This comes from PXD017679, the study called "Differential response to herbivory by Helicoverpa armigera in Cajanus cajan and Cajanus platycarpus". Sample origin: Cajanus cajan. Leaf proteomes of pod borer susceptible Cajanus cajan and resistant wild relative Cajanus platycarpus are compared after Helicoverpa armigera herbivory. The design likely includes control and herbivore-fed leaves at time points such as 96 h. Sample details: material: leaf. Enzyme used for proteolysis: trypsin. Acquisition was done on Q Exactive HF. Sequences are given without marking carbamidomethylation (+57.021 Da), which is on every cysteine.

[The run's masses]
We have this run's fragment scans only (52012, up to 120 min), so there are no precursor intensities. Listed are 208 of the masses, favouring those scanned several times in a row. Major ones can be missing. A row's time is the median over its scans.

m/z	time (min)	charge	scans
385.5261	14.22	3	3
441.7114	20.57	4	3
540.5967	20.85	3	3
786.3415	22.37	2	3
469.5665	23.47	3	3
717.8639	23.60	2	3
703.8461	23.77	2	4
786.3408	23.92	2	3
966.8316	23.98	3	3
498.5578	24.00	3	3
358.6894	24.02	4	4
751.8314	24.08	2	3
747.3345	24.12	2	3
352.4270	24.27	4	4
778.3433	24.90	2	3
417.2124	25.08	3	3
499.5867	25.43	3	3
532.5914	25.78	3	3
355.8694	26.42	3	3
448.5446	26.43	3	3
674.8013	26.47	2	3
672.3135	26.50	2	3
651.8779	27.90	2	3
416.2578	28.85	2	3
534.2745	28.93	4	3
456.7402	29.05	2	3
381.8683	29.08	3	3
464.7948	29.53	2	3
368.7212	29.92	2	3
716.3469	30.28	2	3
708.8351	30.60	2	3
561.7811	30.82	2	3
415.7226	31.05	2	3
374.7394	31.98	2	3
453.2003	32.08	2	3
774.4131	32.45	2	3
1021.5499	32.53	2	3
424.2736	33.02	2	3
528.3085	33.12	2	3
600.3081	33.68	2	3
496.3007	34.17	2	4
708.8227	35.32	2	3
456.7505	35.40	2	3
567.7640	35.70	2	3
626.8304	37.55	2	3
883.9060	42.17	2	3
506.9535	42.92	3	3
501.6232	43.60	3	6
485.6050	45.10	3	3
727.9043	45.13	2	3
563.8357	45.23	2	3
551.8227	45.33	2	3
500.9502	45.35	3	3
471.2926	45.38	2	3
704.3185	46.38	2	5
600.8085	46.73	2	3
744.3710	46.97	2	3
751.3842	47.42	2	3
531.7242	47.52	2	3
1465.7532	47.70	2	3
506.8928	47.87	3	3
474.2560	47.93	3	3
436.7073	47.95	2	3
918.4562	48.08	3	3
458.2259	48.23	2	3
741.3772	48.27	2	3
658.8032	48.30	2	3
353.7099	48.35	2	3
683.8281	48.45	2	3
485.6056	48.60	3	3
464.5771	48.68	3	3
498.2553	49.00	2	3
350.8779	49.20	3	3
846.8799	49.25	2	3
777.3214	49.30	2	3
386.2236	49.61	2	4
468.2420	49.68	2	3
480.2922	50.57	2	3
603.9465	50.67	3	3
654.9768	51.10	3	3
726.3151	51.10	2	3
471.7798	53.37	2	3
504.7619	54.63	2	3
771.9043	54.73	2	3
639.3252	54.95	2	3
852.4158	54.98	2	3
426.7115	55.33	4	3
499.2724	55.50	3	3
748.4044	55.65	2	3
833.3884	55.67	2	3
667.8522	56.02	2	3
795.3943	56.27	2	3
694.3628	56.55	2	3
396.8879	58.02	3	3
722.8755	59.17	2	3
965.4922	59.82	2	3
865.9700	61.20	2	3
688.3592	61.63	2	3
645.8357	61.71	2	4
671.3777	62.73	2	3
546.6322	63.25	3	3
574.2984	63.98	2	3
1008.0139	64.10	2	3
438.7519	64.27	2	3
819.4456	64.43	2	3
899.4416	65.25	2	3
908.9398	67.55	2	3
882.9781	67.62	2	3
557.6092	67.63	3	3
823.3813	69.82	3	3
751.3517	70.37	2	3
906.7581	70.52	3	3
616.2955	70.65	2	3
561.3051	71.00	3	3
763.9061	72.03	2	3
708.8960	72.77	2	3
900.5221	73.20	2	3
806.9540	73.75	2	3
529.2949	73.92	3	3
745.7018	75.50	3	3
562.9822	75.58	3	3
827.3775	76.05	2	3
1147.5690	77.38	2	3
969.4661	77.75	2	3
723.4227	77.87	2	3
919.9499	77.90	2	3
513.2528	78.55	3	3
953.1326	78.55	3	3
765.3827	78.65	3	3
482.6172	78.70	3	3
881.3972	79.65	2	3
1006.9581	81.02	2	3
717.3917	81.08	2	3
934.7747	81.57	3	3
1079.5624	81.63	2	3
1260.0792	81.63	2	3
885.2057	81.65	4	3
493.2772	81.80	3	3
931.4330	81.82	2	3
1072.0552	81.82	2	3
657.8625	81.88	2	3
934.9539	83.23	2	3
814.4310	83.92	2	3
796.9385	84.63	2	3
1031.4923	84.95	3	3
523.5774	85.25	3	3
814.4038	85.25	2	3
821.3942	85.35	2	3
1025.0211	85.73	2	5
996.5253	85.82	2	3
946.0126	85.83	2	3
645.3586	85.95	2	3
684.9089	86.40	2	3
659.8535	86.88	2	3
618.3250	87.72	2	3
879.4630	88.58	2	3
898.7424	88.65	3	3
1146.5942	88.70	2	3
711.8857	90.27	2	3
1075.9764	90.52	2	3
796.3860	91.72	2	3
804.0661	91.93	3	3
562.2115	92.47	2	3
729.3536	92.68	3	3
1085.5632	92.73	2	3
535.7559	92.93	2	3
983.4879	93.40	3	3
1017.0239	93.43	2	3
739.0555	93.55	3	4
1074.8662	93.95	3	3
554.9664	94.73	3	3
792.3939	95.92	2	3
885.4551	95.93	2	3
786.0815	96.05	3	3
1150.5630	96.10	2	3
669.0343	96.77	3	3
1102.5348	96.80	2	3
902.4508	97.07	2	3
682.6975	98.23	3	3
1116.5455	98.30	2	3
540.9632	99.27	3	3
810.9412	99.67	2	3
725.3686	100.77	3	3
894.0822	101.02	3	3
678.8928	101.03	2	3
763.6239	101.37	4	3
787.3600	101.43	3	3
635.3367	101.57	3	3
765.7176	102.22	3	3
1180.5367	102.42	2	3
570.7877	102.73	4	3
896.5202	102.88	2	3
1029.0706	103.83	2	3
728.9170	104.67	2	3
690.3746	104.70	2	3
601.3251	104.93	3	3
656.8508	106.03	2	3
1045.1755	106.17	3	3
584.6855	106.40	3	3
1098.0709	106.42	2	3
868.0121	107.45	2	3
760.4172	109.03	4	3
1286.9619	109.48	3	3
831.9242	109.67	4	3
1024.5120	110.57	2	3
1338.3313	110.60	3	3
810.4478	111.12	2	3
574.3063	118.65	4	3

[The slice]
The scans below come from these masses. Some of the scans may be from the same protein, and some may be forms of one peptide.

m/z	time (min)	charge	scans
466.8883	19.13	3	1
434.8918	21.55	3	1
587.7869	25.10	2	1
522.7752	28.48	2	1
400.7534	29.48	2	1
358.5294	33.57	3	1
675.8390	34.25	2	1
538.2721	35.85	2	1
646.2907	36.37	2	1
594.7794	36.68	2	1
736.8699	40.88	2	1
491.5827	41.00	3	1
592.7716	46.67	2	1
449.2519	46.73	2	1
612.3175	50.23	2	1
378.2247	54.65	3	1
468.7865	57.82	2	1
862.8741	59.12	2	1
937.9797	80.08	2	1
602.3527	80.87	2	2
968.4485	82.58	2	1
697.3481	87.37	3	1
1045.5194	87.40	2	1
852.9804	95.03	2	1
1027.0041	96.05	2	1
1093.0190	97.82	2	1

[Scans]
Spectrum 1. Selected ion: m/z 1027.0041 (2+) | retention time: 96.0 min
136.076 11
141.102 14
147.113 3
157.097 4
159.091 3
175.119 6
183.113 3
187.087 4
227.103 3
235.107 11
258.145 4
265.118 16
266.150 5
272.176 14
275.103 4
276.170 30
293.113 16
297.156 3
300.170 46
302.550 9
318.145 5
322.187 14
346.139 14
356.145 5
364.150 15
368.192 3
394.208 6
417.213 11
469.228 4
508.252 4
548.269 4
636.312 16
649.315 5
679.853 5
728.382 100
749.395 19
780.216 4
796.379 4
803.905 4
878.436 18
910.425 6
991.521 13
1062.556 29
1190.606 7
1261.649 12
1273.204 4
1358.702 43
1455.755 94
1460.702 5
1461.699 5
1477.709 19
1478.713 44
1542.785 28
Fragment ions: 136.076 Y immonium | 175.119 y1 | 235.107 int YA | 265.118 a2 | 266.150 int PPA | 275.103 b2-H2O | 293.113 b2 | 297.156 int PAQ | 322.187 y2 | 346.139 b3-H2O | 364.150 b3 | 368.192 int PAQA | 394.208 int PPAQ | 508.252 y4 | 636.312 y6 | 679.853 y13^2 | 728.382 y14^2 | 749.395 y7 | 878.436 y8 | 991.521 y9 | 1062.556 y10 | 1190.606 y11 | 1261.649 y12 | 1358.702 y13 | 1455.755 y14 | 1542.785 y15
Best hit: EYAFSPPAQAIELGAGEFR
Match probability: 99%
Protein: Nodal modulator 1 (KK1_030785, A0A151RYF3)

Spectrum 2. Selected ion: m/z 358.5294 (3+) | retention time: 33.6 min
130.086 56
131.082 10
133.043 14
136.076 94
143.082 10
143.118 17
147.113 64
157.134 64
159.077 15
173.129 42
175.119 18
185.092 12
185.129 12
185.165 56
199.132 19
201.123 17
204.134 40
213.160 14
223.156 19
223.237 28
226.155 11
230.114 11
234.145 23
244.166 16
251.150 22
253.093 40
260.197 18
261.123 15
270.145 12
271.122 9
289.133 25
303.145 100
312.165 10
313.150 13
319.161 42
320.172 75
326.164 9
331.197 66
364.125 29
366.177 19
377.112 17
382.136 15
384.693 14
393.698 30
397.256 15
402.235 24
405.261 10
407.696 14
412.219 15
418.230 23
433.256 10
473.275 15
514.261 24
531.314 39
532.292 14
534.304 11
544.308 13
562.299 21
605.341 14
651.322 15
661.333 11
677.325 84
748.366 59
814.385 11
Fragment ions: 130.086 y1-NH3 | 136.076 Y immonium | 147.113 y1 | 199.132 y3^2 | 260.197 y2 | 303.145 b2-NH3 | 320.172 b2 | 364.125 int EDH-H2O | 366.177 int DHL | 382.136 int EDH | 397.256 y3 | 405.261 a3 | 407.696 b6^2 | 433.256 b3 | 514.261 int RIED | 534.304 a4 | 562.299 b4 | 677.325 b5 | 814.385 b6
Best hit: YRIEDHLK
Match probability: 99%
Protein: Nodal modulator 1 (KK1_030785, A0A151RYF3)

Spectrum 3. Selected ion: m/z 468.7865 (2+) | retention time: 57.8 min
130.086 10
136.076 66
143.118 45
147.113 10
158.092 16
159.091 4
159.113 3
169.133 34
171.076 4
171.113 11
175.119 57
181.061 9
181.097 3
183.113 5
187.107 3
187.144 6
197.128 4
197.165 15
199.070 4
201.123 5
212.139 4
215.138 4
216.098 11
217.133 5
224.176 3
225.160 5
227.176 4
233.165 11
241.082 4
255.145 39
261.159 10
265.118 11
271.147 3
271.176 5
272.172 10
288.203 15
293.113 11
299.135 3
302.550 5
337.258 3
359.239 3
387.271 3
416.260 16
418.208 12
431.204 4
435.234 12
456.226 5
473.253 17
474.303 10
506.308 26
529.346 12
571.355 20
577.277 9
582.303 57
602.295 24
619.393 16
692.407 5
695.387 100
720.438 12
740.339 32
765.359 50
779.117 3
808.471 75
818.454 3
Fragment ions: 136.076 Y immonium | 158.092 y1-NH3 | 175.119 y1 | 224.176 b2-H2O | 225.160 b2-NH3 | 227.176 int LL | 233.165 int LF-CO | 255.145 y2-NH3 | 261.159 int LF | 272.172 y2 | 337.258 b3-H2O | 418.208 y3-NH3 | 435.234 y3 | 582.303 y4 | 695.387 y5 | 808.471 y6
Best hit: KLLFYPR
Match probability: 99%
Protein: Nodal modulator 1 (KK1_030785, A0A151RYF3)

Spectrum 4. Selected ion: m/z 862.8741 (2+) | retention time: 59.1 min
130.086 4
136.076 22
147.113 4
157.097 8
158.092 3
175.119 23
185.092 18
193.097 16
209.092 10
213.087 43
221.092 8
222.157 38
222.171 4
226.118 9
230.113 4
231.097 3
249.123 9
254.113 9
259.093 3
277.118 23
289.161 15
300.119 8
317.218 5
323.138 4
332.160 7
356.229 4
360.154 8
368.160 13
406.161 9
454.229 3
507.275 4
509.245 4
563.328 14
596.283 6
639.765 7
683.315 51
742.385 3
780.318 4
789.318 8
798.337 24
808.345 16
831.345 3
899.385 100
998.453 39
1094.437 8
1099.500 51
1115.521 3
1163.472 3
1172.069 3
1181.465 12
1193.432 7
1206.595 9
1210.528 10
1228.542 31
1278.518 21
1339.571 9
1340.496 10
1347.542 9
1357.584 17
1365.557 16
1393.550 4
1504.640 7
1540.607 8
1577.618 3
Fragment ions: 136.076 Y immonium | 158.092 y1-NH3 | 175.119 y1 | 193.097 a2 | 213.087 int ET-H2O | 221.092 b2 | 231.097 int ET | 249.123 int FE-CO | 259.093 int EE | 277.118 int FE | 368.160 b3 | 406.161 int FEE | 509.245 y4 | 596.283 y5 | 683.315 y6 | 798.337 y7 | 808.345 b7-H2O | 899.385 y8 | 998.453 y9 | 1099.500 y10 | 1210.528 y11-H2O | 1228.542 y11 | 1339.571 y12-H2O | 1357.584 y12
Best hit: GYFEETVTDSSGNYR
Match probability: 99%
Protein: Nodal modulator 1 (KK1_030785, A0A151RYF3)

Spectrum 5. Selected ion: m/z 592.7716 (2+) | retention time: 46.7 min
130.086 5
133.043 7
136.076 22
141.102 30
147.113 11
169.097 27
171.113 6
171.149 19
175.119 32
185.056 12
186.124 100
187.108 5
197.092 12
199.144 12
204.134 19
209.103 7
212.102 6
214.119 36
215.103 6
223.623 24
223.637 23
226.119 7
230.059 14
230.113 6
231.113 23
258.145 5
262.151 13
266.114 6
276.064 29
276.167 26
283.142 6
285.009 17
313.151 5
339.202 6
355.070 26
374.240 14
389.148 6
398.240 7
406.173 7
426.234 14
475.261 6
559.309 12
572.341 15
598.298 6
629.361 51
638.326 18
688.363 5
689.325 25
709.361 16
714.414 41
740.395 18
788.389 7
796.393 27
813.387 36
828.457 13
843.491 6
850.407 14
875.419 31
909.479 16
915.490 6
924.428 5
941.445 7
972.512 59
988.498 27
Fragment ions: 133.043 a1 | 136.076 Y immonium | 175.119 y1 | 276.064 b2 | 389.148 b3 | 475.261 y5 | 638.326 y6 | 709.361 y7 | 796.393 y8 | 909.479 y9
Best hit: CDLSAYAASAR
Match probability: 99%
Protein: Isomerase BH0283 family (KK1_001790, A0A151SLC0)

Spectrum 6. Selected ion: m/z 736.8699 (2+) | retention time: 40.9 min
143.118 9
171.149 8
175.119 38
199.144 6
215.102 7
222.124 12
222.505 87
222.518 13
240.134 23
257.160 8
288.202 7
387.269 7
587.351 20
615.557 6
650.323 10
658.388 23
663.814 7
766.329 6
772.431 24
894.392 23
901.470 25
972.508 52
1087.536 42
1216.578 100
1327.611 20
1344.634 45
Fragment ions: 175.119 y1 | 240.134 b2-NH3 | 257.160 b2 | 288.202 y2 | 387.269 y3 | 587.351 y5 | 658.388 y6 | 663.814 y12-H2O^2 | 772.431 y7 | 901.470 y8 | 972.508 y9 | 1087.536 y10 | 1216.578 y11 | 1327.611 y12-NH3 | 1344.634 y12
Best hit: KQEDAENAGE[+14.0157]VLR
Match probability: 85%
Other possibilities: something else (15%)
Protein: ACT domain-containing protein (KK1_002252, A0A151SMM2)

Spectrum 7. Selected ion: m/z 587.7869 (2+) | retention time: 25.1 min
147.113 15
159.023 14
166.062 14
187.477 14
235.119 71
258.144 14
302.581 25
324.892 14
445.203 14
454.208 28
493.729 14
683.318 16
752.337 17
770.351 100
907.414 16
Fragment ions: 147.113 y1 | 235.119 int PH | 258.144 y2-NH3 | 445.203 y7-H2O^2 | 454.208 y7^2 | 493.729 y8-H2O^2 | 683.318 y5 | 752.337 y6-H2O | 770.351 y6 | 907.414 y7
Best hit: VAPHSFTCQK
Match probability: 85%
Other possibilities: something else (15%)
Protein: Nodal modulator 1 (KK1_030785, A0A151RYF3)

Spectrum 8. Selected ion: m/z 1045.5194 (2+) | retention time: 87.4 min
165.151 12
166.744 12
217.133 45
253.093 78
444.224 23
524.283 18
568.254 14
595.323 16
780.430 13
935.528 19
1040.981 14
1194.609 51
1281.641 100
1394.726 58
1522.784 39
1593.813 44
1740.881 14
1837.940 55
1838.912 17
Fragment ions: 253.093 b2 | 444.224 int PFAQ | 524.283 y4 | 568.254 b5 | 595.323 y5 | 935.528 y8 | 1194.609 y11 | 1281.641 y12 | 1394.726 y13 | 1522.784 y14 | 1593.813 y15 | 1740.881 y16 | 1837.940 y17
Best hit: DHPFAQLSGSDNIIAFTTR
Match probability: 99%
Protein: ACT domain-containing protein (KK1_002252, A0A151SMM2)

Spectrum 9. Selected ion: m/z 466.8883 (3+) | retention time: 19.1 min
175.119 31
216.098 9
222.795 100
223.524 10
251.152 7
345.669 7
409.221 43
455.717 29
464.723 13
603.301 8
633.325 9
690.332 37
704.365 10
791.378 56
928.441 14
Fragment ions: 175.119 y1 | 216.098 a2 | 251.152 int LH | 345.669 y6^2 | 409.221 y3 | 455.717 y8-H2O^2 | 464.723 y8^2 | 603.301 y5 | 690.332 y6 | 791.378 y7 | 928.441 y8
Best hit: NENLHTSGHAYR
Match probability: 99%
Protein: Ribonuclease J (KK1_008770, A0A151TR91)

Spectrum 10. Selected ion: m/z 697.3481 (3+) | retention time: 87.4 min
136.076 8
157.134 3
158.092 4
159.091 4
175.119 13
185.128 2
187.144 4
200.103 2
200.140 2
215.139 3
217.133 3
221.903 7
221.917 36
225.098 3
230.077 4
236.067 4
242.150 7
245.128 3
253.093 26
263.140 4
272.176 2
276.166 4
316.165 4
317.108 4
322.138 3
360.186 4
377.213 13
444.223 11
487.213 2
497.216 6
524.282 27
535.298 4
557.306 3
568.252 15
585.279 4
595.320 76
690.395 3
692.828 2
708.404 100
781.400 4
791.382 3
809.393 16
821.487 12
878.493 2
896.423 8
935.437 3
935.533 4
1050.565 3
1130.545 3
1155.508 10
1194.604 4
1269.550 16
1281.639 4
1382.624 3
The same neutral mass as scan 8, in a different charge state and at about the same time. Shared peaks include that scan's b2, b5, y4, y5, y8, y11 and y12.
Fragment ions: 157.134 int IA-CO | 158.092 y1-NH3 | 175.119 y1 | 185.128 int IA | 200.103 int AQ | 217.133 int PF-CO | 225.098 a2 | 230.077 int DN | 242.150 int QL | 245.128 int PF | 253.093 b2 | 276.166 y2 | 316.165 int PFA | 317.108 int SDN | 360.186 y3-NH3 | 377.213 y3 | 444.223 int PFAQ | 497.216 b4 | 524.282 y4 | 557.306 int PFAQL | 568.252 b5 | 595.320 y5 | 690.395 y6-H2O | 708.404 y6 | 781.400 a7 | 791.382 b7-H2O | 809.393 b7 | 821.487 y7 | 896.423 b8 | 935.437 b9-H2O | 935.533 y8 | 1050.565 y9 | 1155.508 b11 | 1194.604 y11 | 1269.550 b12 | 1281.639 y12 | 1382.624 b13
Best hit: DHPFAQLSGSDNIIAFTTR
Match probability: 99%
Protein: ACT domain-containing protein (KK1_002252, A0A151SMM2)

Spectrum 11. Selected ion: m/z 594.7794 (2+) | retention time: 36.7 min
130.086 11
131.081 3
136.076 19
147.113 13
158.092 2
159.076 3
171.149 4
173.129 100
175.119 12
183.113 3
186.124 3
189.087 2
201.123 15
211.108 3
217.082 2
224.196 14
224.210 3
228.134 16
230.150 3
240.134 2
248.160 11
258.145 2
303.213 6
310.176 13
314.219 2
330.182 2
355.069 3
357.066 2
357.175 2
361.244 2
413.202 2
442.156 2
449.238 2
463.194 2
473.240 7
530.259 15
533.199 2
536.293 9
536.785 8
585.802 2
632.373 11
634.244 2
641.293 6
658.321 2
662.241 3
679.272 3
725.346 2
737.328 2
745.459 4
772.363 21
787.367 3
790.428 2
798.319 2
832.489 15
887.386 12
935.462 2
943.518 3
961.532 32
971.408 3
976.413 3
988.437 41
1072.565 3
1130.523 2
Fragment ions: 130.086 y1-NH3 | 136.076 Y immonium | 147.113 y1 | 173.129 a2 | 183.113 b2-H2O | 189.087 int TD-CO | 201.123 b2 | 217.082 int TD | 310.176 y2 | 463.194 int NQGY | 473.240 y3 | 530.259 y4 | 641.293 b6-H2O | 658.321 y5 | 772.363 y6 | 887.386 y7 | 971.408 y8-NH3 | 988.437 y8
Best hit: SITDNQGYYK
Match probability: 99%
Protein: Nodal modulator 1 (KK1_030785, A0A151RYF3)

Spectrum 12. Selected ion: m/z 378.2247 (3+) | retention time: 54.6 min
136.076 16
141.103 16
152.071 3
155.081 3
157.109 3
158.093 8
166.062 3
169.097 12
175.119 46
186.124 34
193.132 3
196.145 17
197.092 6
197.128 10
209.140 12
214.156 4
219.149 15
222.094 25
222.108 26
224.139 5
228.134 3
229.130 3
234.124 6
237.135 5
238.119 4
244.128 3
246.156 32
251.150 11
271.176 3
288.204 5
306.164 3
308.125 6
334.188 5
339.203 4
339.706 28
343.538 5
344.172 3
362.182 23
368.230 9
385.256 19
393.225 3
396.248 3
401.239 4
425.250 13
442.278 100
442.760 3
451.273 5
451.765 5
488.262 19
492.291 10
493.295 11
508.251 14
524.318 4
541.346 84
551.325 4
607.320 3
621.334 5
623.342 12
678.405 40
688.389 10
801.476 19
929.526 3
Fragment ions: 155.081 int GP | 157.109 y1-H2O | 158.093 y1-NH3 | 175.119 y1 | 186.124 a2 | 193.132 y3^2 | 197.092 b2-NH3 | 209.140 int HV-CO | 228.134 int VQ | 237.135 int HV | 251.150 int IH | 271.176 y5^2 | 288.204 y2 | 339.706 y6^2 | 368.230 y3-NH3 | 385.256 y3 | 396.248 y7^2 | 425.250 y4-NH3 | 442.278 y4 | 451.765 y8-NH3^2 | 524.318 y5-NH3 | 541.346 y5 | 678.405 y6
Best hit: NVQIHVGPLR
Match probability: 99%
Protein: Nodal modulator 1 (KK1_030785, A0A151RYF3)

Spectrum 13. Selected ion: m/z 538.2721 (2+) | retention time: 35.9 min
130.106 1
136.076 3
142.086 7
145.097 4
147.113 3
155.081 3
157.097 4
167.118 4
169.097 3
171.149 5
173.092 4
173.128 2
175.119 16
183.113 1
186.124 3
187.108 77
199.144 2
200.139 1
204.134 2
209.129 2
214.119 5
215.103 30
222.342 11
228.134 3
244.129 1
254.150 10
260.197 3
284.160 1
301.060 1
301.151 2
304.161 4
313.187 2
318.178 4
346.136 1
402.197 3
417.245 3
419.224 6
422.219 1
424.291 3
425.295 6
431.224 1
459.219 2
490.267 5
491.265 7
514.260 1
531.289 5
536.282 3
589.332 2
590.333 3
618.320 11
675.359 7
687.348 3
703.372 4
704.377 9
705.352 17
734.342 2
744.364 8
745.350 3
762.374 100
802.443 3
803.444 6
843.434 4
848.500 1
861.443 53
Fragment ions: 157.097 int VG | 171.149 int VV-CO | 175.119 y1 | 187.108 a2 | 199.144 int VV | 200.139 int NI-CO | 215.103 b2 | 228.134 int NI | 244.129 int VGS | 301.151 y5-NH3^2 | 304.161 y2 | 346.136 int GSSN | 402.197 int SSNI | 417.245 y3 | 422.219 y8-H2O^2 | 431.224 y8^2 | 514.260 y4-NH3 | 531.289 y4 | 618.320 y5 | 687.348 y6-H2O | 705.352 y6 | 744.364 y7-H2O | 745.350 y7-NH3 | 762.374 y7 | 843.434 y8-H2O | 861.443 y8
Best hit: DVVGSSNIER
Match probability: 99%
Protein: Nodal modulator 1 (KK1_030785, A0A151RYF3)

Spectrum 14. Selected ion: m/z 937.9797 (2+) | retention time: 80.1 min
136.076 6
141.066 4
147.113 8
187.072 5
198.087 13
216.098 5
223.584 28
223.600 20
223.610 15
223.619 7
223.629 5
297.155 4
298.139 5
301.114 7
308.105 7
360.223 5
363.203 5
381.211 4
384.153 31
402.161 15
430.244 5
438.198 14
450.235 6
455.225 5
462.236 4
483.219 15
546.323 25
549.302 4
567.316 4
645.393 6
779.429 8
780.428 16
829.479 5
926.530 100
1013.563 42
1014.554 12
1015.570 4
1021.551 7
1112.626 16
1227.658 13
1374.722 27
Fragment ions: 147.113 y1 | 187.072 b2 | 198.087 int NT-H2O | 216.098 int NT | 301.114 b3 | 360.223 y3 | 381.211 int VSPP | 384.153 b4-H2O | 402.161 b4 | 462.236 int NTVF | 483.219 b5-H2O | 546.323 y5 | 567.316 int PPSVSV | 645.393 y6 | 829.479 y8 | 926.530 y9 | 1013.563 y10 | 1112.626 y11 | 1227.658 y12 | 1374.722 y13
Best hit: GENTVFDVSPPSVSVNVK
Match probability: 99%
Protein: Nodal modulator 1 (KK1_030785, A0A151RYF3)

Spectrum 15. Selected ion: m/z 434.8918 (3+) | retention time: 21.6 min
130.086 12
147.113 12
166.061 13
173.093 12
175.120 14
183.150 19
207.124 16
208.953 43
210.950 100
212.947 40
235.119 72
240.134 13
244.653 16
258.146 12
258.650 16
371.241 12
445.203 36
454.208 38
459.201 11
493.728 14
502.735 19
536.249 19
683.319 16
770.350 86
Compared with scan 7, the neutral mass is about 128.09 Da heavier. Recurring here: scan 7's y1, y5, y6 and y7^2.
Fragment ions: 130.086 y1-NH3 | 147.113 y1 | 207.124 int PH-CO | 235.119 int PH | 258.146 y2-NH3 | 258.650 b5-NH3^2 | 445.203 y7-H2O^2 | 454.208 y7^2 | 493.728 y8-H2O^2 | 502.735 y8^2 | 536.249 y4 | 683.319 y5 | 770.350 y6
Best hit: KVAPHSFTCQK
Match probability: 99%
Protein: Nodal modulator 1 (KK1_030785, A0A151RYF3)

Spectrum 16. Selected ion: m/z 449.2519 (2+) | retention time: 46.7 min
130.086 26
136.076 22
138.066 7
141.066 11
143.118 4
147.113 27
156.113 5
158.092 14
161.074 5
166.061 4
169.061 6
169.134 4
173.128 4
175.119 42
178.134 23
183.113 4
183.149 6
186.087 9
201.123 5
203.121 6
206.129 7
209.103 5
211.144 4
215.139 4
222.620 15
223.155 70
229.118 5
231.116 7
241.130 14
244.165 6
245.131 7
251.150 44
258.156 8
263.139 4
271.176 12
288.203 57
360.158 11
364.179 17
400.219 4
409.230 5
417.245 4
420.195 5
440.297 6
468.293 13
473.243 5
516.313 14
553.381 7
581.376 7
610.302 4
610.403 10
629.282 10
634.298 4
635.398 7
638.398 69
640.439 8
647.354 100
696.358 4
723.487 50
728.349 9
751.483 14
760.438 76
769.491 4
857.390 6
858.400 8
Fragment ions: 158.092 y1-NH3 | 175.119 y1 | 201.123 int VE-CO | 203.121 int MV-CO | 223.155 a2 | 229.118 int VE | 231.116 int MV | 245.131 int LM | 251.150 b2 | 271.176 y2-NH3 | 288.203 y2 | 360.158 int MVE | 364.179 b3-H2O | 400.219 y3-NH3 | 417.245 y3 | 473.243 int LMVE | 516.313 y4 | 610.302 b5 | 647.354 y5 | 760.438 y6
Best hit: HLMVEIR
Match probability: 99%
Protein: Nodal modulator 1 (KK1_030785, A0A151RYF3)

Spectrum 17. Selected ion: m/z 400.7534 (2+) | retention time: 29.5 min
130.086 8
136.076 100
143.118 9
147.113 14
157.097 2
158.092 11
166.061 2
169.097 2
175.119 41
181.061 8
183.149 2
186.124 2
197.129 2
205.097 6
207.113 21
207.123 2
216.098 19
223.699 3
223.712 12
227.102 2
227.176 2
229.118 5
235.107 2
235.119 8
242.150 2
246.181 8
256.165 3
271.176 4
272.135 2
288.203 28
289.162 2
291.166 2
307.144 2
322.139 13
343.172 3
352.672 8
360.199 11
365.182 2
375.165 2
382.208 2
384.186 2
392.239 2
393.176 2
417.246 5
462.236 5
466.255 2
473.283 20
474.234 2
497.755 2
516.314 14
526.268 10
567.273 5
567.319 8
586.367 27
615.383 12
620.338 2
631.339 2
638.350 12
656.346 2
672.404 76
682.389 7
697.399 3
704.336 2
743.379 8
Fragment ions: 158.092 y1-NH3 | 169.097 b2-NH3 | 175.119 y1 | 186.124 b2 | 256.165 int GVV | 271.176 y2-NH3 | 288.203 y2 | 392.239 p-NH3^2 | 417.246 y3 | 516.314 y4 | 615.383 y5 | 672.404 y6
Best hit: KGVVELR
Match probability: 99%
Protein: ACT domain-containing protein (KK1_002252, A0A151SMM2)

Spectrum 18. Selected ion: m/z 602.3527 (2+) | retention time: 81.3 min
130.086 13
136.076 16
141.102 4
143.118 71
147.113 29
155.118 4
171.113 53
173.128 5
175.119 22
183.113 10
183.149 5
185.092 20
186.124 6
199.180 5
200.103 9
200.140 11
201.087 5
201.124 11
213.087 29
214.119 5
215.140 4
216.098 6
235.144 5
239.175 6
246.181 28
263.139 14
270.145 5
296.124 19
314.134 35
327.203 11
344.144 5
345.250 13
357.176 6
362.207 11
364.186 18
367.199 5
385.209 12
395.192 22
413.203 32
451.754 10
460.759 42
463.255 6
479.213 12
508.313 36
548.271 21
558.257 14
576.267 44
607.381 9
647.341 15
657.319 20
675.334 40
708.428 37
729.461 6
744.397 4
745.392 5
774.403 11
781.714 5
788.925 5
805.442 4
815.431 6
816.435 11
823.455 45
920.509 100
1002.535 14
Fragment ions: 130.086 y1-NH3 | 136.076 Y immonium | 143.118 a2 | 147.113 y1 | 171.113 b2 | 173.128 int TV-CO | 183.113 int TV-H2O | 185.092 int PD-CO | 201.124 int TV | 213.087 int PD | 235.144 int VY-CO | 246.181 y2 | 263.139 int VY | 296.124 int PDT-H2O | 314.134 int PDT | 345.250 y3 | 362.207 int VYV | 364.186 int TVY | 413.203 int PDTV | 451.754 y8-H2O^2 | 460.759 y8^2 | 463.255 int TVYV | 479.213 int DTVY | 508.313 y4 | 576.267 int PDTVY | 607.381 y5 | 675.334 int PDTVYV | 708.428 y6 | 805.442 y7-H2O | 823.455 y7 | 920.509 y8
Best hit: GLLPDTVYVVK
Match probability: 99%
Protein: Nodal modulator 1 (KK1_030785, A0A151RYF3)

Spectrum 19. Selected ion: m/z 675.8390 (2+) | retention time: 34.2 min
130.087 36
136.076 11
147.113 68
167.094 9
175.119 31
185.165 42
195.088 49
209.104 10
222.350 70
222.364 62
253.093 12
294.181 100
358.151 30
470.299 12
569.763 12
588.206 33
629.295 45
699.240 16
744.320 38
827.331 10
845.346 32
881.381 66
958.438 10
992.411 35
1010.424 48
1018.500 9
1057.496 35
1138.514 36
Fragment ions: no assignments
Best hit: none found

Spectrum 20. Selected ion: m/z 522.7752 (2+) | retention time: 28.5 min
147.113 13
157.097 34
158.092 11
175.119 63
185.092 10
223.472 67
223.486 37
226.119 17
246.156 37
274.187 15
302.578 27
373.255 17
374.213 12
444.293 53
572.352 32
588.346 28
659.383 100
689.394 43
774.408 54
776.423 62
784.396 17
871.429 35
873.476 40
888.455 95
Fragment ions: 158.092 y1-NH3 | 175.119 y1 | 246.156 y2 | 374.213 y3 | 588.346 y5 | 689.394 y6 | 776.423 y7 | 873.476 y8
Best hit: GNPSTTLQAR
Match probability: 99%
Protein: Ribonuclease J (KK1_008770, A0A151TR91)

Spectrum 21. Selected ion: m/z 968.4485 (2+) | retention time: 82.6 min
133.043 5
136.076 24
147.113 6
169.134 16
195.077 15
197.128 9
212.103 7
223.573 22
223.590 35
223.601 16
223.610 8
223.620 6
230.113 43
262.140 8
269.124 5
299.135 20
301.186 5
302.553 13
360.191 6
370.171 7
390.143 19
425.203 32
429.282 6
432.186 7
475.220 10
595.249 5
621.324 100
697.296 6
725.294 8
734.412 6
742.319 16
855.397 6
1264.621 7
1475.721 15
Fragment ions: 133.043 C(cam) immonium | 136.076 Y immonium | 147.113 y1 | 169.134 int PV-CO | 197.128 int PV | 212.103 b2-H2O | 230.113 b2 | 262.140 y2 | 269.124 int PNG | 360.191 int PVY | 390.143 b3 | 425.203 y3 | 432.186 int PNGY | 475.220 int PVYD | 595.249 int PNGYY | 621.324 y5 | 734.412 y6 | 742.319 int PNGYYF | 1264.621 y10 | 1475.721 y12
Best hit: TQCAPNGYYFIPVYDK
Match probability: 99%
Protein: Nodal modulator 1 (KK1_030785, A0A151RYF3)

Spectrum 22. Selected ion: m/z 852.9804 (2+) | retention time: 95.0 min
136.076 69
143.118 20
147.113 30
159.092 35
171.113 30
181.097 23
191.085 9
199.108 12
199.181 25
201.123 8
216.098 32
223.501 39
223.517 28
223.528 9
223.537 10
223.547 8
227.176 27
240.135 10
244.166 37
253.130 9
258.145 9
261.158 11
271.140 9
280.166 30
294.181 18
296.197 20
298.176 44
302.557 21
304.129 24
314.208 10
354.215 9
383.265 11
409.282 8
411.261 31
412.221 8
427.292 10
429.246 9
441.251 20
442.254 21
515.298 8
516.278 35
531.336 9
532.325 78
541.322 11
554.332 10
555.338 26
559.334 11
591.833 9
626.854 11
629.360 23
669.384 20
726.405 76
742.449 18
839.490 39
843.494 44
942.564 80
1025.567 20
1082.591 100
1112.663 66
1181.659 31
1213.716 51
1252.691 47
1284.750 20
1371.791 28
Fragment ions: 136.076 Y immonium | 143.118 a2 | 147.113 y1 | 171.113 b2 | 240.135 int LSG-H2O | 244.166 y2 | 258.145 int LSG | 296.197 int IVT-H2O | 314.208 int IVT | 354.215 y3-H2O | 412.221 y4-NH3 | 427.292 int IVTL | 429.246 y4 | 516.278 y5 | 629.360 y6 | 742.449 y7 | 843.494 y8 | 942.564 y9 | 1112.663 y11 | 1213.716 y12 | 1284.750 y13 | 1371.791 y14
Best hit: VAYSATGIVTLLSGQPK
Match probability: 99%
Protein: Nodal modulator 1 (KK1_030785, A0A151RYF3)

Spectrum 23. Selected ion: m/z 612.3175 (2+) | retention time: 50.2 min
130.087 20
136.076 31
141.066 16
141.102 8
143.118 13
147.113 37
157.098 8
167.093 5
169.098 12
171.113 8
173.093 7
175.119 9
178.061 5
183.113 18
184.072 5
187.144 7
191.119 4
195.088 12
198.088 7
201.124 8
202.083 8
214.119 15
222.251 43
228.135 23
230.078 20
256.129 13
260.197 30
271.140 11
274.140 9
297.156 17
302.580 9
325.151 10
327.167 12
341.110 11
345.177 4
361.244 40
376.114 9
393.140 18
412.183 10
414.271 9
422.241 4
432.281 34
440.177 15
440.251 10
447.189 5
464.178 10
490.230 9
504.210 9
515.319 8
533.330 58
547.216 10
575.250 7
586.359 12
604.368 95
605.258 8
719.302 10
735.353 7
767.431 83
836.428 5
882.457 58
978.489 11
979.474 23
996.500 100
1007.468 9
Fragment ions: 130.087 y1-NH3 | 136.076 Y immonium | 147.113 y1 | 157.098 int GV | 173.093 int AT | 202.083 int ND-CO | 214.119 int VN | 228.135 b3 | 230.078 int ND | 256.129 int TAT-H2O | 260.197 y2 | 271.140 int GVN | 274.140 int TAT | 325.151 b4-NH3 | 345.177 int ATAT | 361.244 y3 | 393.140 int NDY | 414.271 y4-H2O | 432.281 y4 | 440.177 b5-NH3 | 464.178 int NDYA | 515.319 y5-H2O | 533.330 y5 | 586.359 y6-H2O | 604.368 y6 | 767.431 y7 | 882.457 y8 | 978.489 y9-H2O | 979.474 y9-NH3 | 996.500 y9
Best hit: AGVNDYATATLK
Match probability: 99%
Protein: Nodal modulator 1 (KK1_030785, A0A151RYF3)

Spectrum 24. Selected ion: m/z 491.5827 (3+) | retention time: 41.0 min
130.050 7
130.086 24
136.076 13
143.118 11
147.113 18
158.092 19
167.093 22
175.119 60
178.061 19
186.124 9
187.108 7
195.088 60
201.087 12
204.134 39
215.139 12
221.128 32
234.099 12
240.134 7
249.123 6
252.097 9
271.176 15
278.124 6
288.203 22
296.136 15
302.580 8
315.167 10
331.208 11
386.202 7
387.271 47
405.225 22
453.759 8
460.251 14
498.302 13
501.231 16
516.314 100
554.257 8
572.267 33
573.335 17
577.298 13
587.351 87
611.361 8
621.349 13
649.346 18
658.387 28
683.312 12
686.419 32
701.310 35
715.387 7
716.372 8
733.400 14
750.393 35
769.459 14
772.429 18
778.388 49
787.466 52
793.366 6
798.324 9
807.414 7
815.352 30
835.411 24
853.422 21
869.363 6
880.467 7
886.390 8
Same neutral mass as scan 6, at another charge and at about the same time. Recurring here: that scan's y1, y2, y3, y5, y6 and y7.
Fragment ions: 158.092 y1-NH3 | 175.119 y1 | 240.134 b2-NH3 | 271.176 y2-NH3 | 278.124 b5-NH3^2 | 288.203 y2 | 386.202 b3 | 387.271 y3 | 501.231 b4 | 554.257 b5-H2O | 572.267 b5 | 587.351 y5 | 658.387 y6 | 701.310 b6 | 772.429 y7 | 798.324 b7-NH3 | 815.352 b7 | 869.363 b8-NH3 | 886.390 b8
Best hit: KQEDAENAGE[+14.0157]VLR
Match probability: 60%
Other possibilities: something else (40%)
Protein: ACT domain-containing protein (KK1_002252, A0A151SMM2), if the peptide is right

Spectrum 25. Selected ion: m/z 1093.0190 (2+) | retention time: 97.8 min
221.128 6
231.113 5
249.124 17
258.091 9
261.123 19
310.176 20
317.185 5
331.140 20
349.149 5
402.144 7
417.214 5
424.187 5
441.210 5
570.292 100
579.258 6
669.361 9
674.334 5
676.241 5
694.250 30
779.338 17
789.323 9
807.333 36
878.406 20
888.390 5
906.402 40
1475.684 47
Fragment ions: 221.128 a2 | 231.113 b2-H2O | 249.124 b2 | 258.091 int PC | 261.123 int PY | 310.176 y2 | 331.140 int FNS-H2O | 349.149 int FNS | 402.144 int PCGS | 424.187 int PYY | 570.292 y4 | 579.258 b5-H2O | 669.361 y5 | 694.250 int PCGSYE | 1475.684 y12
Best hit: FTFNSIPCGSYELVPYYK
Match probability: 90%
Protein: Nodal modulator 1 (KK1_030785, A0A151RYF3)

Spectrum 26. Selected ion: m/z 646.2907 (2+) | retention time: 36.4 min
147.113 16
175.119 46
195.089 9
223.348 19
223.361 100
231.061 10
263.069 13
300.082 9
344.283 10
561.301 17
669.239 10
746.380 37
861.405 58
Fragment ions: 175.119 y1 | 231.061 b2 | 300.082 b3-H2O | 561.301 y5 | 746.380 y7 | 861.405 y8
Best hit: DDSIDNASVAER
Match probability: 90%
Protein: Ribonuclease J (KK1_008770, A0A151TR91)

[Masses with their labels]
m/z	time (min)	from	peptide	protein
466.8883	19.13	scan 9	NENLHTSGHAYR	Ribonuclease J (A0A151TR91)
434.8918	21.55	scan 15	KVAPHSFTCQK	Nodal modulator 1 (A0A151RYF3)
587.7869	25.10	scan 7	VAPHSFTCQK	Nodal modulator 1 (A0A151RYF3)
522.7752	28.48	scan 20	GNPSTTLQAR	Ribonuclease J (A0A151TR91)
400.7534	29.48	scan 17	KGVVELR	ACT domain-containing protein (A0A151SMM2)
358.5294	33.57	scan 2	YRIEDHLK	Nodal modulator 1 (A0A151RYF3)
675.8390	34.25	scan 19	not assigned	-
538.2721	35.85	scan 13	DVVGSSNIER	Nodal modulator 1 (A0A151RYF3)
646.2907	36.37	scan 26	DDSIDNASVAER	Ribonuclease J (A0A151TR91)
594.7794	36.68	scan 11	SITDNQGYYK	Nodal modulator 1 (A0A151RYF3)
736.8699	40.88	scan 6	KQEDAENAGE[+14.0157]VLR	ACT domain-containing protein (A0A151SMM2)
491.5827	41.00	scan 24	KQEDAENAGE[+14.0157]VLR (uncertain)	ACT domain-containing protein (A0A151SMM2), if the peptide is right
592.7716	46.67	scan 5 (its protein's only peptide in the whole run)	CDLSAYAASAR	Isomerase BH0283 family (A0A151SLC0) (rests on one peptide)
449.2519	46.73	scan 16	HLMVEIR	Nodal modulator 1 (A0A151RYF3)
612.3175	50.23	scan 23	AGVNDYATATLK	Nodal modulator 1 (A0A151RYF3)
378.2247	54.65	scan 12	NVQIHVGPLR	Nodal modulator 1 (A0A151RYF3)
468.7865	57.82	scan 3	KLLFYPR	Nodal modulator 1 (A0A151RYF3)
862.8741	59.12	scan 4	GYFEETVTDSSGNYR	Nodal modulator 1 (A0A151RYF3)
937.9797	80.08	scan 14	GENTVFDVSPPSVSVNVK	Nodal modulator 1 (A0A151RYF3)
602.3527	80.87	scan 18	GLLPDTVYVVK	Nodal modulator 1 (A0A151RYF3)
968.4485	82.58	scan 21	TQCAPNGYYFIPVYDK	Nodal modulator 1 (A0A151RYF3)
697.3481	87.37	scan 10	DHPFAQLSGSDNIIAFTTR	ACT domain-containing protein (A0A151SMM2)
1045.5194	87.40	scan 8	DHPFAQLSGSDNIIAFTTR	ACT domain-containing protein (A0A151SMM2)
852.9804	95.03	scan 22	VAYSATGIVTLLSGQPK	Nodal modulator 1 (A0A151RYF3)
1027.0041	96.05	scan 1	EYAFSPPAQAIELGAGEFR	Nodal modulator 1 (A0A151RYF3)
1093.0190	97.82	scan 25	FTFNSIPCGSYELVPYYK	Nodal modulator 1 (A0A151RYF3)

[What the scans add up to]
- Scans 1, 2, 3, 4, 7, 11, 12, 13, 14, 15, 16, 18, 21, 22, 23 and 25: 16 peptides of Nodal modulator 1 (KK1_030785, A0A151RYF3). These scans cover residues 70-85, 277-312, 354-363, 691-702, 740-746, 839-849, 910-928, 937-953, 966-980, 983-993, 998-1007, 1053-1059 and 1116-1133 of its 1193 residues.
- Scans 6, 8, 10 and 17: 3 peptides of ACT domain-containing protein (KK1_002252, A0A151SMM2). These scans cover residues 826-838, 849-855 and 860-878 of its 916 residues. Scan 24 may belong here too.
- Scans 9, 20 and 26: 3 peptides of Ribonuclease J (KK1_008770, A0A151TR91). These scans cover residues 428-439 and 670-691 of its 869 residues.